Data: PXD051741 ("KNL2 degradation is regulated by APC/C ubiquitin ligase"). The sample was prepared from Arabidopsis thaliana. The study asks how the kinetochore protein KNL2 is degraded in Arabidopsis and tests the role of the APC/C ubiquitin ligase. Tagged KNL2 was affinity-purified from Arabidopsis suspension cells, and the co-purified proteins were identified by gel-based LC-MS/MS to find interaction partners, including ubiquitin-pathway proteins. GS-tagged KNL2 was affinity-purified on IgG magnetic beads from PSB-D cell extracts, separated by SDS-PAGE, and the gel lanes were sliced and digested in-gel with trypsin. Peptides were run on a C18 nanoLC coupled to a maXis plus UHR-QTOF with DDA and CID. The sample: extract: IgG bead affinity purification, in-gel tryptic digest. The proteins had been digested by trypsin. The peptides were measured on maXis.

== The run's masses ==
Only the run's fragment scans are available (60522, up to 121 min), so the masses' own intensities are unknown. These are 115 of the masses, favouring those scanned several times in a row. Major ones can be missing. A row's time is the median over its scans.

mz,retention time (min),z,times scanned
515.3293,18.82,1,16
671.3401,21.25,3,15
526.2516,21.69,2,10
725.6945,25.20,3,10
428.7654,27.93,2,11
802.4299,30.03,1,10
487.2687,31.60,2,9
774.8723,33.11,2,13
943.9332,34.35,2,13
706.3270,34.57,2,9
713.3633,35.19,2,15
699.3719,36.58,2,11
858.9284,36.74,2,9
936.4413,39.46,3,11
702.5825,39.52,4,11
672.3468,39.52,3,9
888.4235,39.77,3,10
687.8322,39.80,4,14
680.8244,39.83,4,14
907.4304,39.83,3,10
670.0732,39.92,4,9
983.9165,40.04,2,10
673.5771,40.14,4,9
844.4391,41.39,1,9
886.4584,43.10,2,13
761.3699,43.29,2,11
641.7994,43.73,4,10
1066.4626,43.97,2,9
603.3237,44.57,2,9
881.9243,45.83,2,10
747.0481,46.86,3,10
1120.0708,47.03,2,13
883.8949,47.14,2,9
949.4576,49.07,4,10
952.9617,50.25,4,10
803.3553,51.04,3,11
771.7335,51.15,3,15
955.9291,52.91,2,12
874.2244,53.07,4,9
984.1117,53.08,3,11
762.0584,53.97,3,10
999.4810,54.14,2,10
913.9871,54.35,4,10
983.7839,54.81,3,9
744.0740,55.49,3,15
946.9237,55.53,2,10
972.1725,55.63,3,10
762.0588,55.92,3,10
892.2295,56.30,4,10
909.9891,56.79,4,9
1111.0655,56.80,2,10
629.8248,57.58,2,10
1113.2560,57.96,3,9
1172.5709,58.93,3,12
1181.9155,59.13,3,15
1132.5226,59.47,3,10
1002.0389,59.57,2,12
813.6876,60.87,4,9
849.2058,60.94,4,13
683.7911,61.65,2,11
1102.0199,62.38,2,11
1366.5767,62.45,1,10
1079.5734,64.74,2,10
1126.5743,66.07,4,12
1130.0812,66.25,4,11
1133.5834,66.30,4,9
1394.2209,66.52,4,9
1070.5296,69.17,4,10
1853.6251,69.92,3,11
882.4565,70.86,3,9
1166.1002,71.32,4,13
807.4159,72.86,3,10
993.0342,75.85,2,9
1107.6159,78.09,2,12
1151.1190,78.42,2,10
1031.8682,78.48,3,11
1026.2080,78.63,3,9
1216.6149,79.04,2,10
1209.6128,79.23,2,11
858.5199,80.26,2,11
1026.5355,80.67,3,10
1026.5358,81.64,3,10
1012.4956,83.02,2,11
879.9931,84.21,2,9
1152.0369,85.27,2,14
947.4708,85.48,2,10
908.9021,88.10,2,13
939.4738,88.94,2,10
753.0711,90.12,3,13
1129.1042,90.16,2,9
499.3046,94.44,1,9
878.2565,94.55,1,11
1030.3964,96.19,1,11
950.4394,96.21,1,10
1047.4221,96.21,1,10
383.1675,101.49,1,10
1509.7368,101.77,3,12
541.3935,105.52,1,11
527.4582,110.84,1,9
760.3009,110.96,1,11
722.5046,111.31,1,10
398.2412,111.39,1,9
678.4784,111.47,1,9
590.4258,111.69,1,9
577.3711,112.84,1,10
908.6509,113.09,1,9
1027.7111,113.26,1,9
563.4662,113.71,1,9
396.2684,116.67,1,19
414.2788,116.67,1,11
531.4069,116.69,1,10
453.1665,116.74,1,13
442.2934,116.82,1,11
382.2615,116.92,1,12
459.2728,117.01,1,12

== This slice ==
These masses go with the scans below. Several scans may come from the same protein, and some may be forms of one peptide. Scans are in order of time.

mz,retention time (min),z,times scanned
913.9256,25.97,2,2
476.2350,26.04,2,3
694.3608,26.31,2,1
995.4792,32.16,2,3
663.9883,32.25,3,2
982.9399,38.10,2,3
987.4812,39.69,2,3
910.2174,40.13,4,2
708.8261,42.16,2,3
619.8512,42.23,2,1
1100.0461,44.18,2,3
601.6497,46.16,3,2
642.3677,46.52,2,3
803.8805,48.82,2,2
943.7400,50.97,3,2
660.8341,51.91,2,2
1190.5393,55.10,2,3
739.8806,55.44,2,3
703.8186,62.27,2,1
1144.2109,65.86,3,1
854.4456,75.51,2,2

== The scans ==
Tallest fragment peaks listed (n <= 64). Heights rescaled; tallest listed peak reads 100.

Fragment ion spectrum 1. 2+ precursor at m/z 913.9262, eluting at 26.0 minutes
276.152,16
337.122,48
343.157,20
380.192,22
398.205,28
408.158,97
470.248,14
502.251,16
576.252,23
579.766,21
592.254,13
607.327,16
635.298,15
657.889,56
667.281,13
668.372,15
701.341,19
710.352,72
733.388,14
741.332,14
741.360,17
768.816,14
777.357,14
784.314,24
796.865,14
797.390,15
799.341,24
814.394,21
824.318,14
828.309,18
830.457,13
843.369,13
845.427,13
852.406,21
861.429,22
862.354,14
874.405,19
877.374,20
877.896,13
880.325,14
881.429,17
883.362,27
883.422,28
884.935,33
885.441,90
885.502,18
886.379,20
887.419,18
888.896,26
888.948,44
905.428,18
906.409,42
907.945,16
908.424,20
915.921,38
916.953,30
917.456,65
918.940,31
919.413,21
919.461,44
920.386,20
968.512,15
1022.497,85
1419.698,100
Explained peaks: 797.390 y6; 1022.497 y8; 1419.698 y12; 710.352 y12++; 337.122 b2; 408.158 b3; 576.252 b5; 908.424 y7-NH3; 701.341 y12-H2O++; 741.360 b7-CH4SO; 398.205 int. PATQ
Candidate peptides:
1) (+42.01)-M(+15.99)FAPATQPQQQHEQK 0.55
Source protein: Zinc finger CCCH domain-containing protein 17 (At2g02160, Q9ZUM0), if the peptide is right

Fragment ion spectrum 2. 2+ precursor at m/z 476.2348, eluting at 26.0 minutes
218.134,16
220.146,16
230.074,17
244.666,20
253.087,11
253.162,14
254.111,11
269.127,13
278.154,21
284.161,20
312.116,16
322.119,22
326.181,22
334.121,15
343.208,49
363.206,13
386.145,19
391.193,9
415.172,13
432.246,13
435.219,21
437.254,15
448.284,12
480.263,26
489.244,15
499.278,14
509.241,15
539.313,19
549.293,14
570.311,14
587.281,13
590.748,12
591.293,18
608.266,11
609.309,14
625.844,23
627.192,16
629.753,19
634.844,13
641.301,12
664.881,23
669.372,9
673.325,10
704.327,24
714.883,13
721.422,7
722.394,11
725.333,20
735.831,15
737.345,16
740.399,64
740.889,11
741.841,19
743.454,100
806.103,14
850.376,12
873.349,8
Explained peaks: 343.208 y3; 480.263 y4; 609.309 y5; 722.394 y6; 230.074 b3; 326.181 y3-NH3; 591.293 y5-H2O
Candidate peptides:
1) GGDLEHPAR 0.99
Source protein: Ubiquitin-like domain-containing protein (Q9FH07)

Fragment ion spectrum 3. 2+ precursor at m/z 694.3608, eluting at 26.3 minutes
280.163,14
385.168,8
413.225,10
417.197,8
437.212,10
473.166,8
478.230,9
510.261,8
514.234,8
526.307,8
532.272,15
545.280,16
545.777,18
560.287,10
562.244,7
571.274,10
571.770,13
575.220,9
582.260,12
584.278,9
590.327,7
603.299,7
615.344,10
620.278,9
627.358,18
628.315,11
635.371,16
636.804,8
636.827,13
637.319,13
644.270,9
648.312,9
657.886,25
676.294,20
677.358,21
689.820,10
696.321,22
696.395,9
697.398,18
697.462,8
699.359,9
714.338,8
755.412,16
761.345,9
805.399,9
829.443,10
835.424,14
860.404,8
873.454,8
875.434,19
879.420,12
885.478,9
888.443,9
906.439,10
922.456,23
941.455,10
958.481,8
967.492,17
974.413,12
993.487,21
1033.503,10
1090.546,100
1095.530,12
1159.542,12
Explained peaks: 590.327 y6; 677.358 y7; 835.424 y9; 922.456 y10; 993.487 y11; 1090.546 y12; 545.777 y12++; 636.827 y14-H2O++; 637.319 y14-NH3++; 280.163 b3-H2O
Candidate peptides:
1) PSLPASSASSATVGR 0.90
Source protein: hypothetical protein (AT9943_LOCUS2334, A0A7G2DX04)

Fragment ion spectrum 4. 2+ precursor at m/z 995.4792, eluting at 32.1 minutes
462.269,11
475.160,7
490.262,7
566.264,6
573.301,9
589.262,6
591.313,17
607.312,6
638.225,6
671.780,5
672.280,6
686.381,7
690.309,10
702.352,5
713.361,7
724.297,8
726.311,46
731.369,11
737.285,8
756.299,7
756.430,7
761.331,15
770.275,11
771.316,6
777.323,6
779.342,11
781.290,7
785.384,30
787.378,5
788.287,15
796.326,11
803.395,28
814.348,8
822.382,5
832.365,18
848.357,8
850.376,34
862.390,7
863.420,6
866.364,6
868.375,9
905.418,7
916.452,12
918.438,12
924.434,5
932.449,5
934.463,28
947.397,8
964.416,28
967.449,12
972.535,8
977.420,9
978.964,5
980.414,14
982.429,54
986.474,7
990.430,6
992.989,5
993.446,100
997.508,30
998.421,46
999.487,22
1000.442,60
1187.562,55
Explained peaks: 702.352 y6; 1187.562 y11; 589.262 b5; 690.309 b6; 803.395 b7; 785.384 b7-H2O; 986.474 prec-H2O++
Candidate peptides:
1) ALQEM(+15.99)TIPTASEAQEQAR 0.90
Source protein: Mitochondrial proton/calcium exchanger protein (C24_LOCUS16242, A0A5S9XMC1)

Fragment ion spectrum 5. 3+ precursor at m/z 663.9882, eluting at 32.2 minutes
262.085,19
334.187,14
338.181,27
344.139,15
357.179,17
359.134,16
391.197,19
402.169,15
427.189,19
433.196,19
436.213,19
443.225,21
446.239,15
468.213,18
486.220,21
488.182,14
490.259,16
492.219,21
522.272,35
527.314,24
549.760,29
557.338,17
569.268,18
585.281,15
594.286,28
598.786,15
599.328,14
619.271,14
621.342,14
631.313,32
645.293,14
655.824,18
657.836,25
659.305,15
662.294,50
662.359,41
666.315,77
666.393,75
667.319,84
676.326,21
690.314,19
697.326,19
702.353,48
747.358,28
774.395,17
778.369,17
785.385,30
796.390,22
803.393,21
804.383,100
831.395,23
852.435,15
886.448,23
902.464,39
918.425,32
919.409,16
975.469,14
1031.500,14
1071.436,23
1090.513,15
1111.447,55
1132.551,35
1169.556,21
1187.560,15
Same neutral mass as scan 4, at another charge and at about the same time. Shared peaks include that scan's b6, b7, y6 and y11.
Explained peaks: 631.313 y5; 702.353 y6; 831.395 y7; 918.425 y8; 1090.513 y10; 1187.560 y11; 594.286 y11++; 690.314 b6; 803.393 b7; 1169.556 y11-H2O; 585.281 y11-H2O++; 785.385 b7-H2O
Candidate peptides:
1) ALQEM(+15.99)TIPTASEAQEQAR 0.90
Source protein: Mitochondrial proton/calcium exchanger protein (C24_LOCUS16242, A0A5S9XMC1)

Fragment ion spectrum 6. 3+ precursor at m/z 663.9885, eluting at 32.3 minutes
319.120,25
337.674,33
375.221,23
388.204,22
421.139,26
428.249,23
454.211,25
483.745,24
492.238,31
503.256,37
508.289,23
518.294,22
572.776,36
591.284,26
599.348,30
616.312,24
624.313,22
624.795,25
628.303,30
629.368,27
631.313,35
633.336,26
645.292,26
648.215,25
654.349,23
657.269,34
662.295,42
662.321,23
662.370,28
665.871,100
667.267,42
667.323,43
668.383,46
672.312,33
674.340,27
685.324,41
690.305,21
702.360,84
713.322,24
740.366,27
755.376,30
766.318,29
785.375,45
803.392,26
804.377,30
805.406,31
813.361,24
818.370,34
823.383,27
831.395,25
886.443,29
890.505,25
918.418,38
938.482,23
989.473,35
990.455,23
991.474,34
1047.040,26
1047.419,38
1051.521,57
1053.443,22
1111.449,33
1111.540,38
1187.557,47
The same neutral mass as scan 4, in a different charge state and at about the same time. Shared peaks include that scan's b6, b7, y6 and y11.
Explained peaks: 503.256 y4; 631.313 y5; 702.360 y6; 831.395 y7; 918.418 y8; 989.473 y9; 1187.557 y11; 690.305 b6; 803.392 b7; 685.324 y6-NH3; 672.312 b6-H2O; 785.375 b7-H2O
Candidate peptides:
1) ALQEM(+15.99)TIPTASEAQEQAR 0.90
Source protein: Mitochondrial proton/calcium exchanger protein (C24_LOCUS16242, A0A5S9XMC1)

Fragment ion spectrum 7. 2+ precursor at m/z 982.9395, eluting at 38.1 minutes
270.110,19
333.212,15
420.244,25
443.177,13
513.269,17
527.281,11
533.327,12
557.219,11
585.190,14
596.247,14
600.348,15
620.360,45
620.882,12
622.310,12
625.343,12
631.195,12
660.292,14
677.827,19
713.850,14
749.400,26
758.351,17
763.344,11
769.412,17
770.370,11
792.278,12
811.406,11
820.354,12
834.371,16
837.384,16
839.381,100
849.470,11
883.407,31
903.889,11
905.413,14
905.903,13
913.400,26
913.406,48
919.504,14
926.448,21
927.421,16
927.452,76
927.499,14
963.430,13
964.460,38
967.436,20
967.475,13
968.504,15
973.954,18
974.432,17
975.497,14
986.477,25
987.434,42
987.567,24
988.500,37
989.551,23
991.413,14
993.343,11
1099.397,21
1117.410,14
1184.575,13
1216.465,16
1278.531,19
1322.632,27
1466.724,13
Explained peaks: 333.212 y3; 420.244 y4; 533.327 y5; 620.360 y6; 749.400 y7; 919.504 y9; 1322.632 y12; 839.381 y15++; 1117.410 b10; 1216.465 b11; 270.110 b3-H2O; 1099.397 b10-H2O; 974.432 prec-NH3++; 443.177 int. SPEE
Candidate peptides:
1) EASPEEC(+57.02)DQAVESLSSVK 0.99
Source protein: Mitochondrial proton/calcium exchanger protein (C24_LOCUS16242, A0A5S9XMC1)

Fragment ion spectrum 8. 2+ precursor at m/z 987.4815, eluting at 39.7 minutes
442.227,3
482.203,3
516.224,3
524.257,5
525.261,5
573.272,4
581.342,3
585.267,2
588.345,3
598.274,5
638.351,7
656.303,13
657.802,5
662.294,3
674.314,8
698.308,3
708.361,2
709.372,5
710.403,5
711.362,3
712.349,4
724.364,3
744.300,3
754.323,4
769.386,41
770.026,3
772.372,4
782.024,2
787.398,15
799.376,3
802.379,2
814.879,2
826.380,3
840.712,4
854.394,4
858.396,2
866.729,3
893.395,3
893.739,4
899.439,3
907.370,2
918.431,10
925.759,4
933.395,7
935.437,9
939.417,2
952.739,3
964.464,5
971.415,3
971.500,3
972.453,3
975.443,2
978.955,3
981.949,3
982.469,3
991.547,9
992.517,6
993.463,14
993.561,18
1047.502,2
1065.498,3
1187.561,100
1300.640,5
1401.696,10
Relative to scan 5, this peptide measures about 15.99 Da lighter. The peaks in common include that scan's y8 and y11. Shifted by that mass: that scan's b6 to 674.314, b7 to 787.398.
Explained peaks: 918.431 y8; 1187.561 y11; 1300.640 y12; 1401.696 y13; 442.227 b4; 573.272 b5; 674.314 b6; 787.398 b7; 656.303 b6-H2O; 769.386 b7-H2O; 978.955 prec-NH3++
Candidate peptides:
1) ALQEMTIPTASEAQEQAR 0.90
Source protein: Mitochondrial proton/calcium exchanger protein (C24_LOCUS16242, A0A5S9XMC1)

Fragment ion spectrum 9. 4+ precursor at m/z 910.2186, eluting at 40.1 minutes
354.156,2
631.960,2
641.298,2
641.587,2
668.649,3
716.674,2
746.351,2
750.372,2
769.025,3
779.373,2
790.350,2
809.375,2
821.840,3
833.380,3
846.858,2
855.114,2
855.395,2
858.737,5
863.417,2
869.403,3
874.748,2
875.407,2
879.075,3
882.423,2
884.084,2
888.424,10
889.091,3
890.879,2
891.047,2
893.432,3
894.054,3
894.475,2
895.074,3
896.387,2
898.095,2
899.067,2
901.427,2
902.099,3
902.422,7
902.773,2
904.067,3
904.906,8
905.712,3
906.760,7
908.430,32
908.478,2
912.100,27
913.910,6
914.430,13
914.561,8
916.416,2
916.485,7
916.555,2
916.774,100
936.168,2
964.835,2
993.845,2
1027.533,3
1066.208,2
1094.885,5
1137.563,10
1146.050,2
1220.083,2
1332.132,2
Explained peaks: 964.835 y29+++; 993.845 y30+++; 1027.533 y31+++; 1094.885 y33+++; 746.351 b7; 833.380 b8; 641.298 b6-H2O; 902.422 b9-H2O; 905.712 prec-H2O++++
Candidate peptides:
1) LIESDTSSSASAIYTEKPITRPSLPASSASSATVGR 0.60
Source protein: hypothetical protein (AT9943_LOCUS2334, A0A7G2DX04), if the peptide is right

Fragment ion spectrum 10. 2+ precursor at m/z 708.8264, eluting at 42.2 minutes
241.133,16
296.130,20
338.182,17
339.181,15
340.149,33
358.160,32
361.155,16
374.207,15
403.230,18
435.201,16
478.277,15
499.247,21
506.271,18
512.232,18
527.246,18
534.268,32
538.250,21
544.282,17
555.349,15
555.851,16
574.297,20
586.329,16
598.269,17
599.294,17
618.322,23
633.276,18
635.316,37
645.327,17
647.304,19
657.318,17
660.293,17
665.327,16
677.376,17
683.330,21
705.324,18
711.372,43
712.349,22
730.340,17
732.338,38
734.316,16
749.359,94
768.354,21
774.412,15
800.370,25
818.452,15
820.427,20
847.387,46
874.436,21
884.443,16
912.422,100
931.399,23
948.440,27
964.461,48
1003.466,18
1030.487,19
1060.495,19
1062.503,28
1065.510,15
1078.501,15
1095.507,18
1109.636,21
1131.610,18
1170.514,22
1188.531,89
Explained peaks: 403.230 y3; 534.268 y4; 635.316 y5; 749.359 y6; 912.422 y7; 1188.531 y9; 358.160 b3; 732.338 y6-NH3; 1170.514 y9-H2O; 340.149 b3-H2O
Candidate peptides:
1) EVEFYNTMVER 0.99
Source protein: Mitochondrial proton/calcium exchanger protein (C24_LOCUS16242, A0A5S9XMC1)

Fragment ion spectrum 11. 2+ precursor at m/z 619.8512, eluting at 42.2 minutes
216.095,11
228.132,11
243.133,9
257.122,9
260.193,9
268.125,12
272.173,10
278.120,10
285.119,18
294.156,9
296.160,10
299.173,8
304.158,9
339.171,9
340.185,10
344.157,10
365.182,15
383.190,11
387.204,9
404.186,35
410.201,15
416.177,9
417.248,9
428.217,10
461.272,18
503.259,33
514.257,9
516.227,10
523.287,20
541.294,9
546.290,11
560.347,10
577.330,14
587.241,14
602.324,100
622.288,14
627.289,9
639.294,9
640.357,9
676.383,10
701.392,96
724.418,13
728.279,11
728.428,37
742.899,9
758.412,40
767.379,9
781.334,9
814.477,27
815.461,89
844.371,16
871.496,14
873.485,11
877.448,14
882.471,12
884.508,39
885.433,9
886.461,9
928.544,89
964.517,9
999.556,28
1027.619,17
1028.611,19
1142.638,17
Explained peaks: 260.193 y2; 724.418 y6; 216.095 b2; 285.119 b3-H2O
Candidate peptides:
1) TNSIVYTSLIK 0.90
Source protein: Pentatricopeptide repeat-containing protein At3g06920 (At3g06920, Q9M907)

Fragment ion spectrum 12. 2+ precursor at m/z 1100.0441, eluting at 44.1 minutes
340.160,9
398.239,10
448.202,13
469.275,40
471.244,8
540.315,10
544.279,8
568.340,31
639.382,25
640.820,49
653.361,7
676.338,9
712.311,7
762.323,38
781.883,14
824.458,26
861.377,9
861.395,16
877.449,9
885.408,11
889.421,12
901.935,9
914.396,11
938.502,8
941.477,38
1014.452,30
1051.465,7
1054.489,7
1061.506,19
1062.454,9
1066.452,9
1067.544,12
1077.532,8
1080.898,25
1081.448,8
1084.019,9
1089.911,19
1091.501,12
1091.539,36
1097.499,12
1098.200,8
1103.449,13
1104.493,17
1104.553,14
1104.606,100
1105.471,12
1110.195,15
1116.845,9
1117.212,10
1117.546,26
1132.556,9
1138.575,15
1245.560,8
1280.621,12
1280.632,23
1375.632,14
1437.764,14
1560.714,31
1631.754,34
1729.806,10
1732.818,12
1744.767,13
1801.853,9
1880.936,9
Explained peaks: 448.202 y4; 762.323 y7; 861.395 y8; 1061.506 y10; 1132.556 y11; 1375.632 y13; 1560.714 y15; 1631.754 y16; 1801.853 y18; 398.239 b5; 469.275 b6; 568.340 b7; 639.382 b8; 824.458 b10; 938.502 b11; 1067.544 b12; 1138.575 b13; 1437.764 b16; 1880.936 b20; 1091.539 prec-NH3++
Candidate peptides:
1) VAGAVAVANANEASLVNEAEGDK 0.99
Source protein: hypothetical protein (AT9943_LOCUS2334, A0A7G2DX04)

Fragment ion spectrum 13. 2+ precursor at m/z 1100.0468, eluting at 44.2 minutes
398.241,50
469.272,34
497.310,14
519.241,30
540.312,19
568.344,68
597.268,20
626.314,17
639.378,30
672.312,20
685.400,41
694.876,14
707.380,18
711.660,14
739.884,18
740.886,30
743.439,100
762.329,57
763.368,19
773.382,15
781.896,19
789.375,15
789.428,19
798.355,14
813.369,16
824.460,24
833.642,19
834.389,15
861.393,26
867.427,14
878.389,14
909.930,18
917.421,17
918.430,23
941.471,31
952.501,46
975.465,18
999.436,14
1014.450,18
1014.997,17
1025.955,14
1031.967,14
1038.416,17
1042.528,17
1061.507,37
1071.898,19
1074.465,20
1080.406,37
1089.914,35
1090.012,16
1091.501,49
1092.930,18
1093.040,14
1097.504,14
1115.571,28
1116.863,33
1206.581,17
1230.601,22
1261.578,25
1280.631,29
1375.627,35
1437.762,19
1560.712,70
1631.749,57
The same precursor as scan 12 and at about the same time. Recurring here: scan 12's b10, b16, y7, y8, y10, y13, y15 and y16.
Explained peaks: 519.241 y5; 762.329 y7; 861.393 y8; 1061.507 y10; 1261.578 y12; 1375.627 y13; 1560.712 y15; 1631.749 y16; 1014.997 y21++; 398.241 b5; 469.272 b6; 568.344 b7; 639.378 b8; 824.460 b10; 1437.762 b16
Candidate peptides:
1) VAGAVAVANANEASLVNEAEGDK 0.99
Source protein: hypothetical protein (AT9943_LOCUS2334, A0A7G2DX04)

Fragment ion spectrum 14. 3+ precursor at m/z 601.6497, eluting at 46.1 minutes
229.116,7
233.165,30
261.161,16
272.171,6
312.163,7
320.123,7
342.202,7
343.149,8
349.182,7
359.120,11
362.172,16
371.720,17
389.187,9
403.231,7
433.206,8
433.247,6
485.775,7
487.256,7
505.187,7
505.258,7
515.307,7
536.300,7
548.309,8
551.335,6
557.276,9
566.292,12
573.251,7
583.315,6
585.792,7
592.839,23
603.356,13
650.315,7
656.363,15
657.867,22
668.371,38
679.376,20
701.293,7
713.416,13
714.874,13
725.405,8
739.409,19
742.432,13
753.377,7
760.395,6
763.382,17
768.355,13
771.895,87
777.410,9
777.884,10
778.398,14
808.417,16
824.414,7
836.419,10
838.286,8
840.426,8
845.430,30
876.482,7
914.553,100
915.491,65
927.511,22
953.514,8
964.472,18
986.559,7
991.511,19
Explained peaks: 272.171 y2; 515.307 y4; 742.432 y6; 371.720 y6++; 485.775 y8++; 536.300 y9++; 592.839 y10++; 714.874 y12++; 771.895 y13++; 845.430 y14++; 261.161 b2; 725.405 y6-NH3; 840.426 y7-NH3; 953.514 y8-NH3; 763.382 y13-NH3++; 836.419 y14-H2O++; 233.165 a2; 359.120 int. NDE
Candidate peptides:
1) LFNDELTLDNISRPR 0.99
Source protein: Mitochondrial proton/calcium exchanger protein (C24_LOCUS16242, A0A5S9XMC1)

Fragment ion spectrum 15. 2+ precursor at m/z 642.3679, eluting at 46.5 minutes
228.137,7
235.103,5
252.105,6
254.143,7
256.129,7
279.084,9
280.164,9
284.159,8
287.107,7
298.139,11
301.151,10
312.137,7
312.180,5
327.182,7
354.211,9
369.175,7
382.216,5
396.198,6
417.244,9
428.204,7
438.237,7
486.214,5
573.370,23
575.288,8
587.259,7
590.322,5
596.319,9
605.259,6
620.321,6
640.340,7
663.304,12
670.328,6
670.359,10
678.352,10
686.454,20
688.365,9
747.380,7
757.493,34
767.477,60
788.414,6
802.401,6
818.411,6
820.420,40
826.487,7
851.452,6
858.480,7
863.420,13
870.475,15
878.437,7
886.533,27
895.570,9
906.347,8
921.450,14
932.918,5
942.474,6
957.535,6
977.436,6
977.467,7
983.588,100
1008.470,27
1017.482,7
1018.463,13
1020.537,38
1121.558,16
Explained peaks: 573.370 y5; 686.454 y6; 757.493 y7; 886.533 y8; 983.588 y9; 301.151 b4; 298.139 int. PEA
Candidate peptides:
1) GAATPEALSVVLR 0.90
Source protein: Ubiquitin-like domain-containing protein (Q9FH07)

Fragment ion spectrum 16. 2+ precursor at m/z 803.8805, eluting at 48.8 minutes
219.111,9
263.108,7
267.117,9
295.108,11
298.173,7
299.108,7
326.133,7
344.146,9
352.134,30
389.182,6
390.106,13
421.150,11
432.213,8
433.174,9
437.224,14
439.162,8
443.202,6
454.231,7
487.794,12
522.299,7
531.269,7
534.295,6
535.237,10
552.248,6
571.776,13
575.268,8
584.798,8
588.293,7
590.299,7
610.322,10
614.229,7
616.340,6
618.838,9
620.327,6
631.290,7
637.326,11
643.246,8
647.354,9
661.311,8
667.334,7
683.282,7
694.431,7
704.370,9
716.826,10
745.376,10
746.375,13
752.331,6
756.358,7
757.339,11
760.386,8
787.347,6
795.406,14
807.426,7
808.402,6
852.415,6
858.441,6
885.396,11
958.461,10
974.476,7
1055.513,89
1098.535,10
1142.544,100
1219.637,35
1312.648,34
Explained peaks: 522.299 y4; 637.326 y5; 958.461 y8; 1055.513 y9; 1142.544 y10; 571.776 y10++; 1312.648 y12; 295.108 b2; 352.134 b3; 552.248 b5; 631.290 b6-H2O; 267.117 a2; 298.173 int. ISP; 389.182 int. MGIS
Candidate peptides:
1) YMGISPYGTDAYLR 0.99
Source protein: Mitochondrial proton/calcium exchanger protein (C24_LOCUS16242, A0A5S9XMC1)

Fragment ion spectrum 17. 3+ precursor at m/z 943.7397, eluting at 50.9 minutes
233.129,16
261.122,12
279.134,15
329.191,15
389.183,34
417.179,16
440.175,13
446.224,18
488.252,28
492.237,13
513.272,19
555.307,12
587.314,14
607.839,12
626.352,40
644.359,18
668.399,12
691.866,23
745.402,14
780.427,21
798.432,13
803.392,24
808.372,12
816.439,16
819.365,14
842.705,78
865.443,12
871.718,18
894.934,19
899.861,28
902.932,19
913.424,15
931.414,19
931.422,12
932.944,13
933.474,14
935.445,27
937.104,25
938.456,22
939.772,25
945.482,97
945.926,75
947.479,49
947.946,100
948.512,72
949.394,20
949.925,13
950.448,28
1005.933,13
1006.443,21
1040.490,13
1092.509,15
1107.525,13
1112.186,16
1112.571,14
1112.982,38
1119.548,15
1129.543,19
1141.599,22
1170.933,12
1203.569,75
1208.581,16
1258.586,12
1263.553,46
Explained peaks: 899.861 y15++; 949.394 y16++; 1005.933 y17++; 1112.982 y19++; 1263.553 y22++; 842.705 y22+++; 871.718 y23+++; 440.175 b5-H2O; 1006.443 y17++ 13C
Candidate peptides:
1) ESSPGFDVLVDNEAGDSEYYHVEDR 0.60
Source protein: Zinc finger CCCH domain-containing protein 17 (At2g02160, Q9ZUM0), if the peptide is right

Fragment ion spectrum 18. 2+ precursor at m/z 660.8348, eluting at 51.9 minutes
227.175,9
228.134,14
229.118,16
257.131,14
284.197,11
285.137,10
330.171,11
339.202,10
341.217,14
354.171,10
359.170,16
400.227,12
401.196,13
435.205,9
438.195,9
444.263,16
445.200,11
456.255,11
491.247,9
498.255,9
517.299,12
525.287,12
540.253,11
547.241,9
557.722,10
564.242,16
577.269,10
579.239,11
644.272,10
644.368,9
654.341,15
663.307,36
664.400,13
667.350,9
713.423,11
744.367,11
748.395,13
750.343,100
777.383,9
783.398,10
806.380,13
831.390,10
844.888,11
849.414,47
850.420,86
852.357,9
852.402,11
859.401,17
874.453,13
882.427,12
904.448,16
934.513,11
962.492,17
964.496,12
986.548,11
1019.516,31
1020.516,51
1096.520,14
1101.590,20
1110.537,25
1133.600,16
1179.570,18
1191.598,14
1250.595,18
Explained peaks: 435.205 y3; 564.242 y4; 663.307 y5; 750.343 y6; 849.414 y7; 962.492 y8; 1019.516 y9; 359.170 b4; 831.390 y7-H2O; 284.197 int. LGL
Candidate peptides:
1) GMLGLVSVEEMR 0.99
Source protein: Mitochondrial proton/calcium exchanger protein (C24_LOCUS16242, A0A5S9XMC1)

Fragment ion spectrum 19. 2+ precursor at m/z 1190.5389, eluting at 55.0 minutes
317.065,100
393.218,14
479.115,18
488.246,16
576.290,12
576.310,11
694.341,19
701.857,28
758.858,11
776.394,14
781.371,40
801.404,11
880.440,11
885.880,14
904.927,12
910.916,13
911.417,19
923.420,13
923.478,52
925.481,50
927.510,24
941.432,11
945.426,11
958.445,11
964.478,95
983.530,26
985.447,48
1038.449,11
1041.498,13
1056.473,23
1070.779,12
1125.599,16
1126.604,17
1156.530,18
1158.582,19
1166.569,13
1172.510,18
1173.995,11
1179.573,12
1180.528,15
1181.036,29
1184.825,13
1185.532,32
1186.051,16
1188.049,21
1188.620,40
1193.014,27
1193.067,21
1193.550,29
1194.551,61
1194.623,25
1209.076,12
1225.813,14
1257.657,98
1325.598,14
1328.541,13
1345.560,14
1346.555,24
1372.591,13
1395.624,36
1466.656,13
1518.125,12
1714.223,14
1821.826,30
Explained peaks: 694.341 y6; 781.371 y7; 880.440 y8; 1395.624 y13; 985.447 b9; 1056.473 b10; 1185.532 b11
Candidate peptides:
1) VDIDQADEVAEADEVSSALM(+15.99)EK 0.90
Source protein: Mitochondrial proton/calcium exchanger protein (C24_LOCUS16242, A0A5S9XMC1)

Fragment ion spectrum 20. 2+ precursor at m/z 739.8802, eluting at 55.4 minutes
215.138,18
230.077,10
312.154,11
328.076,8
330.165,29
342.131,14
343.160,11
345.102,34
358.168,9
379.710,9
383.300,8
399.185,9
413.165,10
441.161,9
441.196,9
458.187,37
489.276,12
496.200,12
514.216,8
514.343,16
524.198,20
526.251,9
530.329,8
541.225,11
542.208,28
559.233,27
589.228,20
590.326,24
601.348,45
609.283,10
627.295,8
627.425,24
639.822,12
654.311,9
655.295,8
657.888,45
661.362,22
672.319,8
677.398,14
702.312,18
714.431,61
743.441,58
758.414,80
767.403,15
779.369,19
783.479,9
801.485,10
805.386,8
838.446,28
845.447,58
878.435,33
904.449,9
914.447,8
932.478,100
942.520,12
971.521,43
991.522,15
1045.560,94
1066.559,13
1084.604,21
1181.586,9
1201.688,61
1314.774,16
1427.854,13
Explained peaks: 767.403 y7; 838.446 y8; 1066.559 y10; 1181.586 y11; 639.822 y12++
Candidate peptides:
1) VTPDEVAAAAMYLK 0.90
Source protein: Mitochondrial proton/calcium exchanger protein (C24_LOCUS16242, A0A5S9XMC1)

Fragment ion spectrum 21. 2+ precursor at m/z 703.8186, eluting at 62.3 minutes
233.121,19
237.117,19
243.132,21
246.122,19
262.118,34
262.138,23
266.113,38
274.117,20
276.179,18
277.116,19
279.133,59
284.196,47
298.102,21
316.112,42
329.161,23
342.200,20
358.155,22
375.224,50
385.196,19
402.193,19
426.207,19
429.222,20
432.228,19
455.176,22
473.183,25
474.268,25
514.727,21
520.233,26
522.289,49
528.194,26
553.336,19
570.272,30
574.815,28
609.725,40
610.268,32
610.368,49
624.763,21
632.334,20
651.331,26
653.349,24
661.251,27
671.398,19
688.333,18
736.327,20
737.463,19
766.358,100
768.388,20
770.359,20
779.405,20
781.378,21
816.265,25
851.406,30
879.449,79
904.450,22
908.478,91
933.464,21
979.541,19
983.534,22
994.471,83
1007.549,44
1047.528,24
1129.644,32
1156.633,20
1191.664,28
Explained peaks: 262.138 y2; 375.224 y3; 522.289 y4; 651.331 y5; 766.358 y6; 879.449 y7; 994.471 y8; 528.194 b5; 266.113 b3-H2O; 298.102 int. AED-H2O; 316.112 int. AED; 473.183 int. EDLD
Candidate peptides:
1) (-17.03)-QTAEDLDEFLDK 0.99
Source protein: Mitochondrial proton/calcium exchanger protein (C24_LOCUS16242, A0A5S9XMC1)

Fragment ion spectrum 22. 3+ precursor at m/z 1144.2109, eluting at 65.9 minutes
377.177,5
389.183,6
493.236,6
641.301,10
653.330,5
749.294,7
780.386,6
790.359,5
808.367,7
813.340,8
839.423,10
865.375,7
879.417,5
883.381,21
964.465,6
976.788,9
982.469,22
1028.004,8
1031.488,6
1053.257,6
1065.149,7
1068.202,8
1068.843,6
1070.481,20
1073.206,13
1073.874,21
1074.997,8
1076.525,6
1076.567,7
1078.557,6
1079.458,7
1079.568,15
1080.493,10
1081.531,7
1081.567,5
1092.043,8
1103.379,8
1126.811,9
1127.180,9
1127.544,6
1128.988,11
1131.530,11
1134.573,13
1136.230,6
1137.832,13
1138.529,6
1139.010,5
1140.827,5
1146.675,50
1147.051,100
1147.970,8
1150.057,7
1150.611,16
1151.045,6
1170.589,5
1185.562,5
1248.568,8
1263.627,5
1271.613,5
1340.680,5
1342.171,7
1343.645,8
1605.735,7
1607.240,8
Explained peaks: 493.236 y5; 1081.567 y10; 1028.004 y20++; 1092.043 y21++; 749.294 b8; 1248.568 b13; 389.183 y4-NH3; 839.423 y16-H2O++; 1138.529 prec-NH3+++
Candidate peptides:
1) TEDSGTSATLEGVQQSSGTSGQQLLQSLFSGSSR 0.60
Source protein: Ubiquitin-like domain-containing protein (Q9FH07), if the peptide is right

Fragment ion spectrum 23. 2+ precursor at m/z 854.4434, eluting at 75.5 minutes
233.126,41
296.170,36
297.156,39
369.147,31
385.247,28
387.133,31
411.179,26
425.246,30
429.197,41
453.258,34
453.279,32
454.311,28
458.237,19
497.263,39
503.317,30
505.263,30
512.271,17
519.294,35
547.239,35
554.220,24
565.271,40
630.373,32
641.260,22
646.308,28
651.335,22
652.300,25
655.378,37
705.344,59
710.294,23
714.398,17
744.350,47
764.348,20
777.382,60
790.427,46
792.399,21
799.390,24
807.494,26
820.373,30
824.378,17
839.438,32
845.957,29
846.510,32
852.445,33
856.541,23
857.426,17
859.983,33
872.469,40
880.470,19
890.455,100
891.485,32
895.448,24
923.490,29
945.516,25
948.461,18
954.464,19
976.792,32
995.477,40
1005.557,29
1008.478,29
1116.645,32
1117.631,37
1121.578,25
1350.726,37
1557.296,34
Explained peaks: 519.294 y4; 777.382 y6; 890.455 y7; 1116.645 y9; 1350.726 y11; 429.197 b4; 705.344 b6
Candidate peptides:
1) IDEAYLILEELMQK 0.99
Source protein: Pentatricopeptide repeat-containing protein At3g06920 (At3g06920, Q9M907)

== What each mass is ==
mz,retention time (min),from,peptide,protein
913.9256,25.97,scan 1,(+42.01)-M(+15.99)FAPATQPQQQHEQK (uncertain),"At2g02160, if the peptide is right"
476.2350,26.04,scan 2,GGDLEHPAR,Ubiquitin-like domain-containing protein (Q9FH07)
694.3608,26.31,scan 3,PSLPASSASSATVGR,hypothetical protein (A0A7G2DX04)
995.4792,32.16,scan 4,ALQEM(+15.99)TIPTASEAQEQAR,Mitochondrial proton/calcium exchanger protein (A0A5S9XMC1)
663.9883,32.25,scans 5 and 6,ALQEM(+15.99)TIPTASEAQEQAR,Mitochondrial proton/calcium exchanger protein (A0A5S9XMC1)
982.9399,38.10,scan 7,EASPEEC(+57.02)DQAVESLSSVK,Mitochondrial proton/calcium exchanger protein (A0A5S9XMC1)
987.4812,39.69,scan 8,ALQEMTIPTASEAQEQAR,Mitochondrial proton/calcium exchanger protein (A0A5S9XMC1)
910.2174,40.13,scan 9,LIESDTSSSASAIYTEKPITRPSLPASSASSATVGR (uncertain),"hypothetical protein (A0A7G2DX04), if the peptide is right"
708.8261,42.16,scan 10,EVEFYNTMVER,Mitochondrial proton/calcium exchanger protein (A0A5S9XMC1)
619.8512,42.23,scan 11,TNSIVYTSLIK,At3g06920
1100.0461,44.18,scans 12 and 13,VAGAVAVANANEASLVNEAEGDK,hypothetical protein (A0A7G2DX04)
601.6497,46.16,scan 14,LFNDELTLDNISRPR,Mitochondrial proton/calcium exchanger protein (A0A5S9XMC1)
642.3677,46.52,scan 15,GAATPEALSVVLR,Ubiquitin-like domain-containing protein (Q9FH07)
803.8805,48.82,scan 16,YMGISPYGTDAYLR,Mitochondrial proton/calcium exchanger protein (A0A5S9XMC1)
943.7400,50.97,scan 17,ESSPGFDVLVDNEAGDSEYYHVEDR (uncertain),"At2g02160, if the peptide is right"
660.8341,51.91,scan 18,GMLGLVSVEEMR,Mitochondrial proton/calcium exchanger protein (A0A5S9XMC1)
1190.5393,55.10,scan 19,VDIDQADEVAEADEVSSALM(+15.99)EK,Mitochondrial proton/calcium exchanger protein (A0A5S9XMC1)
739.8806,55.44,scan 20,VTPDEVAAAAMYLK,Mitochondrial proton/calcium exchanger protein (A0A5S9XMC1)
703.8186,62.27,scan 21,(-17.03)-QTAEDLDEFLDK,Mitochondrial proton/calcium exchanger protein (A0A5S9XMC1)
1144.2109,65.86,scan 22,TEDSGTSATLEGVQQSSGTSGQQLLQSLFSGSSR (uncertain),"Ubiquitin-like domain-containing protein (Q9FH07), if the peptide is right"
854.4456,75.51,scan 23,IDEAYLILEELMQK,At3g06920

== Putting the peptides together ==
- Scans 2 and 15: 2 peptides of Ubiquitin-like domain-containing protein (Q9FH07). These scans cover residues 319-331 and 603-611 of its 902 residues. Scan 22 may belong here too.
- Scans 3, 12 and 13: 2 peptides of hypothetical protein (AT9943_LOCUS2334, A0A7G2DX04). These scans cover residues 1723-1737 and 1832-1854 of its 1973 residues. Scan 9 may belong here too.
- Scans 4, 5, 6, 7, 8, 10, 14, 16, 18, 19, 20 and 21: 9 peptides of Mitochondrial proton/calcium exchanger protein (C24_LOCUS16242, A0A5S9XMC1). These scans cover residues 136-153, 336-347, 365-379, 386-399, 437-448, 554-571, 611-621, 639-660 and 694-707 of its 755 residues.
- Scans 11 and 23: 2 peptides of Pentatricopeptide repeat-containing protein At3g06920 (At3g06920, Q9M907). These scans cover residues 480-490 and 673-686 of its 871 residues.